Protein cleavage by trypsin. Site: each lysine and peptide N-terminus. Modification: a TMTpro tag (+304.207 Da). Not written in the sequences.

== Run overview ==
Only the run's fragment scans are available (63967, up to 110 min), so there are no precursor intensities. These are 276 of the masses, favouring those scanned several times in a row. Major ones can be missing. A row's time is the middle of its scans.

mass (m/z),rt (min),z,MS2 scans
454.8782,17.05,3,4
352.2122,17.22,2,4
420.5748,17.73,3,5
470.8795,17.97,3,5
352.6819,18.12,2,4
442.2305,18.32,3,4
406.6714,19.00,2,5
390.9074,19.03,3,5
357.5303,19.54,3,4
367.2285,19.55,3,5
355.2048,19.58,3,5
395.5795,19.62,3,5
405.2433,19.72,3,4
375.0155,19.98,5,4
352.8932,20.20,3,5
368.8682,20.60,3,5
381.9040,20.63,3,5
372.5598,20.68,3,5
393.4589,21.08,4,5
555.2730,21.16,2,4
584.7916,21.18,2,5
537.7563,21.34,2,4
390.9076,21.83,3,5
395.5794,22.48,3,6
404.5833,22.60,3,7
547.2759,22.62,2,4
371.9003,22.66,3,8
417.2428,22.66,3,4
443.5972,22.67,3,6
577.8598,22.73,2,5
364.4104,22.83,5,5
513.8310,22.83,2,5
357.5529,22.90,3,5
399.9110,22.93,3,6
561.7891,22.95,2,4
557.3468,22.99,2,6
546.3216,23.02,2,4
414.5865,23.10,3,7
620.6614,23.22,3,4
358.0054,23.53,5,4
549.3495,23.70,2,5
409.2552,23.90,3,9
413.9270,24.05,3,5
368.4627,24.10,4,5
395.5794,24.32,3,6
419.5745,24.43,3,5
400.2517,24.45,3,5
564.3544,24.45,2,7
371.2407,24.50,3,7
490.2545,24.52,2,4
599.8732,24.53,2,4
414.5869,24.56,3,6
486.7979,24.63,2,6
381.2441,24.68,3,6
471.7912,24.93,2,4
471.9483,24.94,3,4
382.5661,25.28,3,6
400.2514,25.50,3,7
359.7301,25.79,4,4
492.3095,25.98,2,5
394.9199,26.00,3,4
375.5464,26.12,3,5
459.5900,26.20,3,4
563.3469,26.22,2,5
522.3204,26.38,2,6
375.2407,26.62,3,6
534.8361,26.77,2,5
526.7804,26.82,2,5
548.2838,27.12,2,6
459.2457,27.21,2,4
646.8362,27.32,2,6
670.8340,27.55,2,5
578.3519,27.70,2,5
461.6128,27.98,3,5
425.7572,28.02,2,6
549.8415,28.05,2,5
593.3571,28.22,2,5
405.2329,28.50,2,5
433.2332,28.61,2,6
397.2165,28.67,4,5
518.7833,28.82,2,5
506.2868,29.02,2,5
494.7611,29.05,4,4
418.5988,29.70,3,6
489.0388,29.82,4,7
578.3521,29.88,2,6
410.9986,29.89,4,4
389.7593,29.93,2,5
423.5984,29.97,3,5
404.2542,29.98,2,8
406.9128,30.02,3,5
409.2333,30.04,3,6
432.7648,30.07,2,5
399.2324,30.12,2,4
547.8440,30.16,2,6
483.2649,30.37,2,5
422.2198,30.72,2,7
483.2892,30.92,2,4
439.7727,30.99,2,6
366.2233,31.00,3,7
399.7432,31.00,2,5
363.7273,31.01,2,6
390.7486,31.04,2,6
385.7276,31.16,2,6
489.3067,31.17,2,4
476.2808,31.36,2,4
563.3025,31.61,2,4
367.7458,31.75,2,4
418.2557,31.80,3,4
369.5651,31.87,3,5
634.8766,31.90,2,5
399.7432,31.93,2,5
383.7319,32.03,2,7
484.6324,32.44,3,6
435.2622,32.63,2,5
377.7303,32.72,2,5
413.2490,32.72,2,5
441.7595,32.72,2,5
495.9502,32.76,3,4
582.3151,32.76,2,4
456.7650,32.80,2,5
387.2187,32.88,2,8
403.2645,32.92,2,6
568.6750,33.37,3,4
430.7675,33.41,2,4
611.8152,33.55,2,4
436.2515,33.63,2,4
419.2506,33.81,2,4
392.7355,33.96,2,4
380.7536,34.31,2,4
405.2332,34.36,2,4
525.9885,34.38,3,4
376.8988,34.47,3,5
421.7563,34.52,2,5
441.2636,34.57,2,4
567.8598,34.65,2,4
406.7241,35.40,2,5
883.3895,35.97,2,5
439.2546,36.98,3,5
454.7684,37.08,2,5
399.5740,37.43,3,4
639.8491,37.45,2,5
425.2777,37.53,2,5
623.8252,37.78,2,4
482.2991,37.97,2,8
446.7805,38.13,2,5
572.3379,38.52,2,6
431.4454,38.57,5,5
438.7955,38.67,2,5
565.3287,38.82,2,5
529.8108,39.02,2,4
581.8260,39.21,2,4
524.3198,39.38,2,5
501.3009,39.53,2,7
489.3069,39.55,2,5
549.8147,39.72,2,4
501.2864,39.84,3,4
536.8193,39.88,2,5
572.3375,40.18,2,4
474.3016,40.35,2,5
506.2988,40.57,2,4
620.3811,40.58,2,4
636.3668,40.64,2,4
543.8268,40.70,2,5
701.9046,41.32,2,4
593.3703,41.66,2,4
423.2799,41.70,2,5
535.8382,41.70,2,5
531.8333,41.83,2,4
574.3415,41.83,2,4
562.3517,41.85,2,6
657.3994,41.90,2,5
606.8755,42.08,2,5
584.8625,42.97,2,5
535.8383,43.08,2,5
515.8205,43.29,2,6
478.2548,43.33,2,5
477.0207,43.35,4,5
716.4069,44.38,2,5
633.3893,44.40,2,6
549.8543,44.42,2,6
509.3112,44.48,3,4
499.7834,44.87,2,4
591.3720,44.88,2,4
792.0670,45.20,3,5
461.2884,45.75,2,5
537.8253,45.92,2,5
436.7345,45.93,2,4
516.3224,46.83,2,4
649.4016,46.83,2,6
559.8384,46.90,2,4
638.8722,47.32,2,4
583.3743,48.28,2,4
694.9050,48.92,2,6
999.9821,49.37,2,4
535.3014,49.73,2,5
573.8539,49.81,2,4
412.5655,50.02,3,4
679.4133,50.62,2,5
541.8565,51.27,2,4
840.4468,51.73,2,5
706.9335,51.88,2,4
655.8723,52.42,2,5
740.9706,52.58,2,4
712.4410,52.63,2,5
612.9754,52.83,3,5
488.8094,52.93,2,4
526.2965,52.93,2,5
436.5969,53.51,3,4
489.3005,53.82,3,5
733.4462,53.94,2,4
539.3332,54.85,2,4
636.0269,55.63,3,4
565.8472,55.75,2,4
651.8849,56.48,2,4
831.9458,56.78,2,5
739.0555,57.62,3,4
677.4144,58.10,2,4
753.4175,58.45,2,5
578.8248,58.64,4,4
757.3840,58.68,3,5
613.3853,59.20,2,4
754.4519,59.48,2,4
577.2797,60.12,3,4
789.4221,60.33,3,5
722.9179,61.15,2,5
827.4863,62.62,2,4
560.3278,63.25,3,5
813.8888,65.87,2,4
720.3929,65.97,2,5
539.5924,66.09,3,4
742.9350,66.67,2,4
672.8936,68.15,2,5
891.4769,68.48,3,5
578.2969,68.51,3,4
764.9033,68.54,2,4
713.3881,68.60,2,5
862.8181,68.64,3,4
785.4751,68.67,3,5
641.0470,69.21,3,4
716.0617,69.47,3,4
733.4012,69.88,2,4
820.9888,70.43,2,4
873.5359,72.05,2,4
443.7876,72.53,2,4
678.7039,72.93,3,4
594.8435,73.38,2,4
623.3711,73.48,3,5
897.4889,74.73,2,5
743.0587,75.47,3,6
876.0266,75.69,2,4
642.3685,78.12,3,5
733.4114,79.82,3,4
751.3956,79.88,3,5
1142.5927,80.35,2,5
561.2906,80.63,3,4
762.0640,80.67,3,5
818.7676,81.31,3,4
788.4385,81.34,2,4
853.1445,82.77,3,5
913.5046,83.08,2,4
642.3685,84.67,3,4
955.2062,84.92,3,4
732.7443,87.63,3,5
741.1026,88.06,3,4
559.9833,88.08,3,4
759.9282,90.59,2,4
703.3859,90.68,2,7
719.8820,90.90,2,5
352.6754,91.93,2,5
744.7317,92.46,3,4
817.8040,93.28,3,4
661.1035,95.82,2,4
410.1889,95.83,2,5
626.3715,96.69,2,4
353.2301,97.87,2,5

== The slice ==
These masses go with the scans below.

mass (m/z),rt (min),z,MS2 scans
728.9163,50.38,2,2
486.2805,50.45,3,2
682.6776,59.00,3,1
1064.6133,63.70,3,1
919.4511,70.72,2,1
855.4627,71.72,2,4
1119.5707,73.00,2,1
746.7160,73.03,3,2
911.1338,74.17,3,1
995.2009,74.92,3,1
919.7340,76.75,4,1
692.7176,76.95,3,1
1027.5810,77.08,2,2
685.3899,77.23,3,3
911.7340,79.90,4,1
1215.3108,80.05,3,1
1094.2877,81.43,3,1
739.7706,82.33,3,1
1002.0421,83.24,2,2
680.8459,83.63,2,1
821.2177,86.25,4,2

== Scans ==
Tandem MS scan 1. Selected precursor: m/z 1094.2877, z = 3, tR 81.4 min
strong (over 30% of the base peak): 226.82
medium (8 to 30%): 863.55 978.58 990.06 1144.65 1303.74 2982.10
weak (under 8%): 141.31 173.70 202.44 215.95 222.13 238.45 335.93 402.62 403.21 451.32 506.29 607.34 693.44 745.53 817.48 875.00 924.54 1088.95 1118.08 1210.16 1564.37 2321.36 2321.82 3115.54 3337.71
Interpretation: SNTPILVDGKDVMPEVNAVLEK - 45%; SNTPIIVDGKDVMPEVNAVLEK - 45%
Mass alone cannot separate the I and L versions.
Fragment ions, taking the likeliest candidate:
b13 2+	990.06
b8	1144.65
y5	863.55
b3	607.34
b12 2+	924.54
b2	506.29
b11 2+	875.00
b5	817.48
y3	693.44
y1	451.32

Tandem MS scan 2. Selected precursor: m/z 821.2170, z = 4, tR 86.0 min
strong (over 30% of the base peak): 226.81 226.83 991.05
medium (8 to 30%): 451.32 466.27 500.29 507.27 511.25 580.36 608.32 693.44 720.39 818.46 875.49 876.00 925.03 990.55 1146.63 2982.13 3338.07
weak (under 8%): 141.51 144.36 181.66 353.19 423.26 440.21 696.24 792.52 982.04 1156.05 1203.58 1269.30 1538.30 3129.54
Interpretation: SN(deam)TPILVDGKDVMPEVNAVLEK - 65%; SN(deam)TPIIVDGKDVMPEVNAVLEK - 25%
Mass alone cannot separate the I and L versions.
Fragment ions, taking the likeliest candidate:
b13 2+ M+1	991.05
y3	693.44
y2	580.36
b13 2+	990.55
b12 2+	925.03
y1	451.32
int(PEVNA)	511.25
b11 2+ M+1	876.00
b3	608.32
b5	818.46
b11 2+	875.49
b2	507.27
int(DGKD)	720.39
y4	792.52
b13-NH3 2+	982.04
int(PEVN)	440.21

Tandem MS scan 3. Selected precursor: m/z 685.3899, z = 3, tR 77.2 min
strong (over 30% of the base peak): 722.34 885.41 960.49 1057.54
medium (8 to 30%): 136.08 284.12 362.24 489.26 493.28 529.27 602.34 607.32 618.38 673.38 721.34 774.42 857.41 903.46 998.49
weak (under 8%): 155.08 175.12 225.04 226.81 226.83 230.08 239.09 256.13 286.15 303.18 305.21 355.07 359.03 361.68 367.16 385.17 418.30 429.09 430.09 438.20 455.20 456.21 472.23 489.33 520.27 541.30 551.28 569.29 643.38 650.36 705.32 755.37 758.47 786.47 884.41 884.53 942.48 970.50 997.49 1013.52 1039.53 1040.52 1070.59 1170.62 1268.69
Interpretation: LAEPAPTGEQLQNILR - 90%
Fragment ions:
b3	618.38
y1	175.12
b5	786.47
y11	1268.69
b9	1170.62
y9	1070.59
cleaved tag	305.21
b1	418.30
b2	489.33
y5	643.38
y7	884.53
a5	758.47
Probable co-eluting peptide: GMNDYLPGETAIWQR, 3+, precursor 685.68. Ions: y2 303.18, y3 489.26, b2 493.28, y4 602.34, b3 607.32, y5 673.38, b4 722.34, y6 774.42, b5 885.41, y7 903.46, y8 960.49, b6 998.49, y9 1057.54

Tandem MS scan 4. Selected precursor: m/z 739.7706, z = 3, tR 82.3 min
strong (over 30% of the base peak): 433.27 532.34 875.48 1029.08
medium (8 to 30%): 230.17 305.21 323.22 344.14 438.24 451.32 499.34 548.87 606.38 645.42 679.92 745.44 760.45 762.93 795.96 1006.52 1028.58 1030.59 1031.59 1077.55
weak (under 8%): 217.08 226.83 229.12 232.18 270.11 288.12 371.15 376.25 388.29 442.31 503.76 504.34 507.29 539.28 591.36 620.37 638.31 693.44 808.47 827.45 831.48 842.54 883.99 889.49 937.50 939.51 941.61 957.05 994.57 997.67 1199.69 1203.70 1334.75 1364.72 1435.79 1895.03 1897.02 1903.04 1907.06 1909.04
Interpretation: AMIEKVEDELK - 99%
Fragment ions:
b10-NH3 2+	875.48
y1	451.32
cleaved tag	305.21
int(VED)	344.14
b8 2+	762.93
y3	693.44
b9 2+	827.45
b1	376.25
b5 2+	591.36
y4	808.47
b10 2+	883.99
b3	620.37
b2	507.29
Probable co-eluting peptide: QVIDDMATDATMFDVNKK, 4+, precursor 739.40. Ions: b2 532.34, b3 645.42, b4 760.45, y3 997.67, b6 1006.52, b7 1077.55

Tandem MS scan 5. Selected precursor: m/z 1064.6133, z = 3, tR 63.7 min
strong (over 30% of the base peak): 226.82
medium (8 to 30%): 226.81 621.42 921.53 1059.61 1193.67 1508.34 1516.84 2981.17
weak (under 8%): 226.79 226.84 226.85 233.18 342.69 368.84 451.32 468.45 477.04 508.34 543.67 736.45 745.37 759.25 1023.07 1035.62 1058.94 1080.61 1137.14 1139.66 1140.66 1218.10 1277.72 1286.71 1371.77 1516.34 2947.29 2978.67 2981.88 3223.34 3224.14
Interpretation: EGKTDKETNEILNADLGK - 90%
Fragment ions:
y3	621.42
y6	921.53
b10 2+	1023.07
y2	508.34
prec-NH3 3+	1058.94
y4	736.45
b5 M+1	1140.66
b5	1139.66
y1	451.32

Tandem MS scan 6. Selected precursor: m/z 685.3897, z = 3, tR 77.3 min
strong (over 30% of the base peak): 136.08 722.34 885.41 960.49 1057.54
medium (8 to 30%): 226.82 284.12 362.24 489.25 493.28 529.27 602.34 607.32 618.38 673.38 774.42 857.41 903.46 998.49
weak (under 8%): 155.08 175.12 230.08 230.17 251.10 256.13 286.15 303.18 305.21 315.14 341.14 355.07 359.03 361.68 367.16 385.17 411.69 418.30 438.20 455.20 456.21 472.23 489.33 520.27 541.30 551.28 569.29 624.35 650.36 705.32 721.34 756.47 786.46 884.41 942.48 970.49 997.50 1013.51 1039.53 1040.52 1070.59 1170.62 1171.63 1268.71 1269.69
Same precursor as scan 3 and at about the same time. The peaks in common include that scan's b1, b2, b3, b5, b9, y1, y9 and y11.
Interpretation: LAEPAPTGEQLQNILR - 90%
Fragment ions:
b3	618.38
y1	175.12
b5	786.46
y10	1171.63
b2	489.33
b9	1170.62
y9	1070.59
b1	418.30
cleaved tag	305.21
y11	1268.71
y6	756.47
Probable co-eluting peptide: GMNDYLPGETAIWQR, 3+, precursor 685.68. Ions: y2 303.18, y3 489.25, b2 493.28, y4 602.34, b3 607.32, y5 673.38, b4 722.34, y6 774.42, b5 885.41, y7 903.46, y8 960.49, b6 998.49, y9 1057.54

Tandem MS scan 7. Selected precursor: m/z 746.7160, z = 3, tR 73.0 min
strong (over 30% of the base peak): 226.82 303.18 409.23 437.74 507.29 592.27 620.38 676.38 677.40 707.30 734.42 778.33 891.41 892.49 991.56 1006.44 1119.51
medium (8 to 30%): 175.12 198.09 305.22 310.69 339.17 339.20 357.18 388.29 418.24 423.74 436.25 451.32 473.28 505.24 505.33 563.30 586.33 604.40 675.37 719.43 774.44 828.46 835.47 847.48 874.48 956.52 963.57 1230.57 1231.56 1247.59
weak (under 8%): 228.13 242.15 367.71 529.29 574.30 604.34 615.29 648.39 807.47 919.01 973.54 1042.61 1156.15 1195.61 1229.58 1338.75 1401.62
Interpretation: MALGGTGVQLDIADSSDGAR - 99%
Fragment ions:
b7	892.49
y8	778.33
y3	303.18
y10	1006.44
b3	620.38
y6	592.27
y7	707.30
b2	507.29
y9	891.41
b8	991.56
b5	734.42
b4	677.40
b6	835.47
b1	436.25
b7-H2O	874.48
y12	1247.59
y1	175.12
int(QLD)	357.18
y12-NH3	1230.57
cleaved tag	305.22
y5	505.24
a8	963.57
a6	807.47
y12-H2O 2+	615.29
int(QL)	242.15
int(VQ)	228.13
y12-H2O	1229.58
b8-H2O	973.54

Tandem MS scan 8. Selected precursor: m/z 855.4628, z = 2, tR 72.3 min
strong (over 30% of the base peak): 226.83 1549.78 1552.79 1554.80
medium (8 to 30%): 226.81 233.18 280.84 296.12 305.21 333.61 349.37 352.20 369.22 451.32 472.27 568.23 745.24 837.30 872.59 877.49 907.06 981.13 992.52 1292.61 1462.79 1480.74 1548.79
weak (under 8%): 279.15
Interpretation: no confident match

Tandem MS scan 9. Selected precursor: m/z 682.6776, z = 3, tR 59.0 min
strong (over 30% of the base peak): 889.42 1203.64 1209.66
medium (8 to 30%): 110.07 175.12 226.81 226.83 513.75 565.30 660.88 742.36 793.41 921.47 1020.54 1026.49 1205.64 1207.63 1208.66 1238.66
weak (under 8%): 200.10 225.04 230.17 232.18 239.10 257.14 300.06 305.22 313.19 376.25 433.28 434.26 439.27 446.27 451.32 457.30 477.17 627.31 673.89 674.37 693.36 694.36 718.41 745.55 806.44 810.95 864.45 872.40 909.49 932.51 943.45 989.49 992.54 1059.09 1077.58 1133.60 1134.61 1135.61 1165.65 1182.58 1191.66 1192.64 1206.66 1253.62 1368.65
Interpretation: EMLDAGVHFGH(ox)QTQR - 70%; another sequence or form - 30%
Fragment ions:
y7	889.42
y8 2+	513.75
b6	921.47
y6	742.36
b4	793.41
imm H	110.07
y8	1026.49
y1	175.12
b7	1020.54
b2	565.30
y11 2+	627.31
y11	1253.62
cleaved tag	305.22
y10	1182.58
y7-NH3	872.40
b1	434.26
b5	864.45
y12	1368.65
a7	992.54

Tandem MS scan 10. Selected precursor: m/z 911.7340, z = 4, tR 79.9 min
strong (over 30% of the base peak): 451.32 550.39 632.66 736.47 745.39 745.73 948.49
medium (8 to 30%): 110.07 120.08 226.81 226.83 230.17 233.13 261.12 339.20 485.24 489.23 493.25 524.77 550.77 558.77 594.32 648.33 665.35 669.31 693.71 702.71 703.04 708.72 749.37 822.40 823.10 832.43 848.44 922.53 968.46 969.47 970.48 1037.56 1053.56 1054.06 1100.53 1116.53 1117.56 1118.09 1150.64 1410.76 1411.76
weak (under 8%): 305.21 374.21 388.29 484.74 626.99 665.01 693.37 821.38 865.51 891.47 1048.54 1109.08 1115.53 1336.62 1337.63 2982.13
Interpretation: NNDTVHDFTKDPIQPYIDGEWVK - 99%
Fragment ions:
y1	451.32
b11 3+	632.66
y2	550.39
b14 3+ M+1	745.73
b11 2+	948.49
y3	736.47
b14 3+	745.39
b5	848.44
b13 3+ M+1	703.04
y6	1037.56
y5	922.53
b7 2+	550.77
b13 2+ M+1	1054.06
b3	648.33
b4	749.37
y9 M+1	1411.76
y9	1410.76
b13 2+	1053.56
int(PY)	261.12
b13 3+	702.71
imm F	120.08
b6 2+	493.25
b12 3+ M+1	665.35
imm H	110.07
y7	1150.64
b10 3+	594.32
int(PIQ)	339.20
int(PYID)	489.23
b7	1100.53
int(PY-CO)	233.13
b12 3+	665.01
y4	865.51
cleaved tag	305.21
int(PYI)	374.21
b14-NH3 2+	1109.08

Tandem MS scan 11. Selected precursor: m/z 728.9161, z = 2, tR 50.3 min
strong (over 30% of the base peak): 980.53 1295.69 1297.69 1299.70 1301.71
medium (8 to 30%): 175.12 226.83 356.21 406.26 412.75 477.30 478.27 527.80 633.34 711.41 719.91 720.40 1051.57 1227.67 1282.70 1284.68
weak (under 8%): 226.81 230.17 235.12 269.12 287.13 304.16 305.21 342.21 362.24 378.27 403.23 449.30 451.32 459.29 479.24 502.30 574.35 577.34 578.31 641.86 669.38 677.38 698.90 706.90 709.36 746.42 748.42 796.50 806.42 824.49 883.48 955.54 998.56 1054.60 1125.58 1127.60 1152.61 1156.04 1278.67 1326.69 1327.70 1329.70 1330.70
Interpretation: TAPHIMVVER - 99%
Fragment ions:
y8	980.53
b5 2+	412.75
b6 2+	478.27
b7 2+	527.80
b1	406.26
y9	1051.57
b2	477.30
y1	175.12
b4	711.41
y5	633.34
prec-NH3 2+	720.40
prec-H2O 2+	719.91
y6	746.42
b5	824.49
b6	955.54
int(PHIMV)	578.31
b8 2+	577.34
a5	796.50
b7	1054.60
a1	378.27
y3	403.23
a2	449.30
cleaved tag	305.21
b3	574.35
int(PHIMVV)	677.38
y4	502.30
y2-NH3	287.13
b9 2+	641.86
int(PHIM)	479.24
y7	883.48
y2	304.16
b2-H2O	459.29

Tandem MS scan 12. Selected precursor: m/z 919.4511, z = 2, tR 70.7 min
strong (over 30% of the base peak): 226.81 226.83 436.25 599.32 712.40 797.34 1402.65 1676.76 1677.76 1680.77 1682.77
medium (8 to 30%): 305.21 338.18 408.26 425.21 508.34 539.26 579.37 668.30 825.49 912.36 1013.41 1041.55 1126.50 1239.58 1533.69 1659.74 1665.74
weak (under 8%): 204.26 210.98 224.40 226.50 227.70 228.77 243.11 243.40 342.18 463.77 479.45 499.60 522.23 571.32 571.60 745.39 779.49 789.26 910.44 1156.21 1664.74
Interpretation: MYILTDEENSYR - 99%
Fragment ions:
y6	797.34
b1	436.25
b2	599.32
b3	712.40
y11	1402.65
y4	539.26
y9	1126.50
y8	1013.41
b6	1041.55
y10	1239.58
y5	668.30
b4	825.49
cleaved tag	305.21
y7	912.36
a1	408.26
y2	338.18
y3	425.21
prec-H2O 2+	910.44
a2	571.32
y4-NH3	522.23

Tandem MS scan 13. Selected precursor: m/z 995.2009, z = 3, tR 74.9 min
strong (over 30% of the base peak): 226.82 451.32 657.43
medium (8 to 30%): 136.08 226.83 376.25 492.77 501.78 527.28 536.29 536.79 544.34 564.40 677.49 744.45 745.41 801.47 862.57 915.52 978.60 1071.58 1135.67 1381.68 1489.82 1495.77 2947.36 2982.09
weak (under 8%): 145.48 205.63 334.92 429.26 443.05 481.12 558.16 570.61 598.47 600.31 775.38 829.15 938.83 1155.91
Interpretation: APALSGNSSYELPAADGTN(deam)GQLLK - 90%
Fragment ions:
y1	451.32
b4	657.43
b3	544.34
y5	862.57
y2	564.40
b1	376.25
y12	1489.82
y3	677.49
y12 2+	745.41
b7	915.52
b5	744.45
y8	1135.67
b11	1381.68
imm Y	136.08
b6	801.47
b9-H2O	1071.58

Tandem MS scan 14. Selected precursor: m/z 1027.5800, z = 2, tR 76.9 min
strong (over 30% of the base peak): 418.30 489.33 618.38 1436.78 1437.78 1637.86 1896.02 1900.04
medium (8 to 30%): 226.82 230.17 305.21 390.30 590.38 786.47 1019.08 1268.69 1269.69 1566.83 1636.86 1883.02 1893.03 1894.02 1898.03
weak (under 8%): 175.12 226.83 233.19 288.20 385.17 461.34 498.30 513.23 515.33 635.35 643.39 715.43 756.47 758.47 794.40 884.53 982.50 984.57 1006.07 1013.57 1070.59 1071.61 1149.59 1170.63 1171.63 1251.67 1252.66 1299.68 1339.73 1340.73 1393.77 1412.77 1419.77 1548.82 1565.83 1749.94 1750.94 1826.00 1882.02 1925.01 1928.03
Same neutral mass as scan 6, in a different charge state and at about the same time. Recurring here: that scan's b2, b3, b5, b9, y1, y6, y9 and y11.
Interpretation: LAEPAPTGEQLQNILR - 99%
Fragment ions:
y13 M+1	1437.78
b3	618.38
y13	1436.78
b1	418.30
b2	489.33
y11 M+1	1269.69
y11	1268.69
b5	786.47
a1	390.30
a3	590.38
y15	1636.86
cleaved tag	305.21
y14	1565.83
y7	884.53
y1	175.12
y13-NH3	1419.77
a5	758.47
y12 M+1	1340.73
y5	643.39
b4	715.43
a2	461.34
y9	1070.59
y4-NH3	498.30
y12	1339.73
y6	756.47
y4	515.33
b7	984.57
b9	1170.63
int(PTGEQ)	513.23
y2	288.20
b14-NH3	1749.94
b11-H2O	1393.77
y8	1013.57
int(PTGE)	385.17
y11-NH3	1251.67

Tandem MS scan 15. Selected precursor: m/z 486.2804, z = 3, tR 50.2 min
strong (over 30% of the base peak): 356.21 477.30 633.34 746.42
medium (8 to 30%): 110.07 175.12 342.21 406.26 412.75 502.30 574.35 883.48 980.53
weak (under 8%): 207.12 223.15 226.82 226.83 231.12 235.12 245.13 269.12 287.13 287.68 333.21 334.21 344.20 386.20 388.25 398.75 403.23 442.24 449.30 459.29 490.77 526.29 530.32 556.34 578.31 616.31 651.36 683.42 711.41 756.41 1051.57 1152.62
The same neutral mass as scan 11, at another charge and at about the same time. Recurring here: that scan's y1, y3, y4, y5, y6, y7, y8 and y9.
Interpretation: TAPHIMVVER - 99%
Fragment ions:
b2	477.30
y5	633.34
y6	746.42
b4 2+	356.21
b3	574.35
imm H	110.07
y4	502.30
y8	980.53
y7	883.48
b1	406.26
y1	175.12
b5 2+	412.75
b4	711.41
y3	403.23
b2-H2O	459.29
y3-NH3	386.20
int(PH)	235.12
y2-NH3	287.13
y7 2+	442.24
y8 2+	490.77
a2	449.30
int(IM)	245.13
int(PH-CO)	207.12
y9	1051.57
int(IMV)	344.20
a4	683.42
int(MV)	231.12
b3-H2O	556.34
int(PHIMV)	578.31
y9 2+	526.29
y5-NH3	616.31

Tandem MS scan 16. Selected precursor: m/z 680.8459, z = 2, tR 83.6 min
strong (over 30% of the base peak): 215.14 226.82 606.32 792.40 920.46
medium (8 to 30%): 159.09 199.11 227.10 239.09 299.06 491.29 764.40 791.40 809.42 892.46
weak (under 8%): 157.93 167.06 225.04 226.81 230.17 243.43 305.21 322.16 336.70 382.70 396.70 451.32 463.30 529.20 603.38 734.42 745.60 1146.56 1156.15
Interpretation: WDWQPEPV - 95%
Fragment ions:
y2	215.14
b2	606.32
b4	920.46
b3	792.40
a4	892.46
b1	491.29
a3	764.40
int(PE-CO)	199.11
int(PE)	227.10
imm W	159.09
cleaved tag	305.21
a1	463.30
b6	1146.56

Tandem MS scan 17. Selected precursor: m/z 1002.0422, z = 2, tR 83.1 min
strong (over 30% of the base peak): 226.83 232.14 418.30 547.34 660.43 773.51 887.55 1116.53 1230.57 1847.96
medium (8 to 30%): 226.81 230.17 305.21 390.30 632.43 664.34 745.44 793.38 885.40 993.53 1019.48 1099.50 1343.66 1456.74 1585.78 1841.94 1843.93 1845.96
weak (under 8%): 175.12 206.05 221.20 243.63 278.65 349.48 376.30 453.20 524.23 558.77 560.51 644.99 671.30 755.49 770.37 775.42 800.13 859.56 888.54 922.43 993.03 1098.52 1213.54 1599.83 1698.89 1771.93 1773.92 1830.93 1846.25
Interpretation: LELINPPEEAFVDGR - 99%
Fragment ions:
y10	1116.53
b3	660.43
b5	887.55
b2	547.34
y11	1230.57
y2	232.14
b4	773.51
b1	418.30
y14	1585.78
y12	1343.66
y6	664.34
y13	1456.74
y9	1019.48
y10-NH3	1099.50
prec-NH3 2+	993.53
y7	793.38
a3	632.43
cleaved tag	305.21
a1	390.30
a5	859.56
y11-NH3	1213.54
y8-NH3 2+	453.20
y1	175.12
int(PPEEAF)	671.30
y8	922.43
y10-H2O	1098.52
y10 2+	558.77
b13	1771.93
int(PPEEA)	524.23
prec-H2O 2+	993.03

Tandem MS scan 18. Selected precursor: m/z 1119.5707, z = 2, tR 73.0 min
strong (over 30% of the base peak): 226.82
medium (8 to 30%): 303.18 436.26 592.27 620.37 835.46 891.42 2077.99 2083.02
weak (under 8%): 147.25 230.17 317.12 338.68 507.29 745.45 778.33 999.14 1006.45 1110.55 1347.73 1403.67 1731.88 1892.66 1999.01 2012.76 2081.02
The same neutral mass as scan 7, in a different charge state and at about the same time. Recurring here: scan 7's b2, b3, b6, y3, y6, y8, y9 and y10.
Interpretation: MALGGTGVQLDIADSSDGAR - 90%
Fragment ions:
y3	303.18
y6	592.27
y9	891.42
b1	436.26
b3	620.37
b6	835.46
b11	1347.73
y18	1731.88
b2	507.29
y8	778.33
y14	1403.67
y10	1006.45
prec-H2O 2+	1110.55

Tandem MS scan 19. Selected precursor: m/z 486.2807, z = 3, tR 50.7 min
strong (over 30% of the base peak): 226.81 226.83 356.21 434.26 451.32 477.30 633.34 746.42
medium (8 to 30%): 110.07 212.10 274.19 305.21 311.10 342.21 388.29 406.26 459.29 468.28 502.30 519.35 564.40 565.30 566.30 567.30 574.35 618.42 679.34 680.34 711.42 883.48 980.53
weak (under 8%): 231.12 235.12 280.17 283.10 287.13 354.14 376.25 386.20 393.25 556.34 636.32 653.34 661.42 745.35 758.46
The same precursor as scan 15 and at about the same time. Shared peaks include that scan's b3, b4, b4 2+, y4, y5, y6, y7 and y8.
Interpretation: TAPHIMVVER - 99%
Fragment ions:
b2	477.30
y5	633.34
y6	746.42
b4 2+	356.21
imm H	110.07
cleaved tag	305.21
y4	502.30
b3	574.35
b1	406.26
b2-H2O	459.29
y8	980.53
b4	711.42
y7	883.48
y2-NH3	287.13
int(PH)	235.12
b3-H2O	556.34
int(MV)	231.12
y3-NH3	386.20

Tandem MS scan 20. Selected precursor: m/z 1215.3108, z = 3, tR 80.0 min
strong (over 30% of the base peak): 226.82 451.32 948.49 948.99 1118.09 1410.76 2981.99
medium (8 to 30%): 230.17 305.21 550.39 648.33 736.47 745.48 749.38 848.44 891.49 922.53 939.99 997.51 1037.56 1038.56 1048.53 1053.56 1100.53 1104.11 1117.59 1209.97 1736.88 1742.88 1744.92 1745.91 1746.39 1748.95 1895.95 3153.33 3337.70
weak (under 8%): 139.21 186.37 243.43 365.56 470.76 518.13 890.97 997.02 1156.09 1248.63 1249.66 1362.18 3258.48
Same neutral mass as scan 10, in a different charge state and at about the same time. Recurring here: scan 10's b11 2+, b13 2+, y1, y2, y3, y5, y6 and y9.
Interpretation: NNDTVHDFTKDPIQPYIDGEWVK - 99%
Fragment ions:
b11 2+ M+1	948.99
b11 2+	948.49
y1	451.32
b14 2+ M+1	1118.09
y9	1410.76
y5	922.53
y2	550.39
b3	648.33
b13 2+	1053.56
b14 2+	1117.59
b5	848.44
b7	1100.53
y3	736.47
b4	749.38
y6 M+1	1038.56
y6	1037.56
b11-NH3 2+	939.99
cleaved tag	305.21
y12	1748.95
b12 2+	997.02

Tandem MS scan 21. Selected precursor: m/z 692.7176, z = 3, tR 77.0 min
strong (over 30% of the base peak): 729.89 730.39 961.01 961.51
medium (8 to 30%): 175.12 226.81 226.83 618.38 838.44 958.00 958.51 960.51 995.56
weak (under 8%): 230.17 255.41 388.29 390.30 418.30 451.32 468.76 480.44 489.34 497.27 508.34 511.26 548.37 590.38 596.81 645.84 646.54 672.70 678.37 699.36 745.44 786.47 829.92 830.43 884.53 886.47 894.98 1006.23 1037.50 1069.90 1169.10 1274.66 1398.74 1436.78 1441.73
Interpretation: LAEPAPTGEQLQNILR and a sodium ion in place of a proton (+21.982 Da), position not fixed by the fragments - 40%; another sequence or form - 60%
Fragment ions:
y13 2+ M+1	730.39
y13 2+	729.89
b3	618.38
y1	175.12
b2	489.34
b1	418.30
y7	884.53
y15 2+ M+1	830.43
y15 2+	829.92
y13-NH3	1441.73
b5	786.47
a1	390.30
y11 2+	645.84
a3	590.38

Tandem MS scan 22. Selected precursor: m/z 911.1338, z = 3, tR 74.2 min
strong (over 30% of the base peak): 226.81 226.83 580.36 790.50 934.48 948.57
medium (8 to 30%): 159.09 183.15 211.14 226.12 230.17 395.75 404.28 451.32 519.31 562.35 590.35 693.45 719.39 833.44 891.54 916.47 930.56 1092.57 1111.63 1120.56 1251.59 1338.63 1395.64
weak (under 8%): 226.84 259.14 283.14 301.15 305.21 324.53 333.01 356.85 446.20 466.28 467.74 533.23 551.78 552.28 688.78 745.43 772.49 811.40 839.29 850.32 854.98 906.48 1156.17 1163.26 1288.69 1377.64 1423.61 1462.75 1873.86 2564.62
Interpretation: VN(deam)AENTWMSGPQYGTPIEK - 99%
Fragment ions:
y4	790.50
b6	934.48
y2	580.36
y6	948.57
y1	451.32
b1	404.28
b8	1251.59
b2	519.31
int(PQ)	226.12
b6-H2O	916.47
b7	1120.56
imm W	159.09
b4	719.39
b5	833.44
y3	693.45
b9	1338.63
y4 2+	395.75
y6-H2O	930.56
a7	1092.57
b10	1395.64
b3	590.35
y5	891.54
int(PI-CO)	183.15
a3	562.35
y7	1111.63
int(PI)	211.14
a6	906.48
cleaved tag	305.21
int(GPQY)	446.20
b10-H2O	1377.64
y4-H2O	772.49
y6-NH3 2+	466.28
int(GPQ)	283.14

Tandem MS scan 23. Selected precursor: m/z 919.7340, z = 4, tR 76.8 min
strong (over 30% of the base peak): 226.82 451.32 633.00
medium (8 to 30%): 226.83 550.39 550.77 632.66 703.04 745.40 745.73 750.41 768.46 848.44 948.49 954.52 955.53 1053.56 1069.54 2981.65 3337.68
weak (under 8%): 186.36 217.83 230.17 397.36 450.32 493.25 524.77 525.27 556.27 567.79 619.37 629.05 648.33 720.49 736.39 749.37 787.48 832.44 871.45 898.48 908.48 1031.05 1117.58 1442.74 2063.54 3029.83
Relative to scan 20, this peptide measures about 32.00 Da heavier. Recurring here: that scan's b3, b4, b5, b11 2+, b13 2+, b14 2+, y1 and y2. Shifted by that mass: that scan's y3 to 768.46, y5 to 954.52, y6 to 1069.54, y9 to 1442.74.
Interpretation: NNDTVHDFTKDPIQPYIDGEW(diox)VK - 90%
Fragment ions:
y1	451.32
b11 3+ M+1	633.00
b11 3+	632.66
b11 2+	948.49
y6	1069.54
b5	848.44
y2	550.39
b13 2+	1053.56
b7 2+	550.77
y5 M+1	955.53
y5	954.52
y3	768.46
b6 2+	493.25
b3	648.33
y9	1442.74
b14 2+	1117.58
b4	749.37

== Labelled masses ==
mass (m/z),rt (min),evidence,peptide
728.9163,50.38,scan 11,TAPHIMVVER
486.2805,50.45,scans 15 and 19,TAPHIMVVER
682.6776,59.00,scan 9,EMLDAGVHFGH(ox)QTQR (uncertain)
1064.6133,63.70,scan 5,EGKTDKETNEILNADLGK
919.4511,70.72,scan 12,MYILTDEENSYR
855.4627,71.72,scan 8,unlabelled
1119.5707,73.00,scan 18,MALGGTGVQLDIADSSDGAR
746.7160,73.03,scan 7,MALGGTGVQLDIADSSDGAR
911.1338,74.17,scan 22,VN(deam)AENTWMSGPQYGTPIEK
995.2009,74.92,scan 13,APALSGNSSYELPAADGTN(deam)GQLLK
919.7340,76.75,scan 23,NNDTVHDFTKDPIQPYIDGEW(diox)VK
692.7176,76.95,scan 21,LAEPAPTGEQLQNILR with a sodium ion in place of a proton (+21.982 Da); the site is not settled (only a guess)
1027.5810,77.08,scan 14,LAEPAPTGEQLQNILR
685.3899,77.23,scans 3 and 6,LAEPAPTGEQLQNILR
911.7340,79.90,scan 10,NNDTVHDFTKDPIQPYIDGEWVK
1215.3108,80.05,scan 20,NNDTVHDFTKDPIQPYIDGEWVK
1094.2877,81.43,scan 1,SNTPILVDGKDVMPEVNAVLEK (I or L uncertain)
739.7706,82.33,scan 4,AMIEKVEDELK
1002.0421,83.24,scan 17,LELINPPEEAFVDGR
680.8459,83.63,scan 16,WDWQPEPV
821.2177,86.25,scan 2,SN(deam)TPILVDGKDVMPEVNAVLEK (I or L uncertain)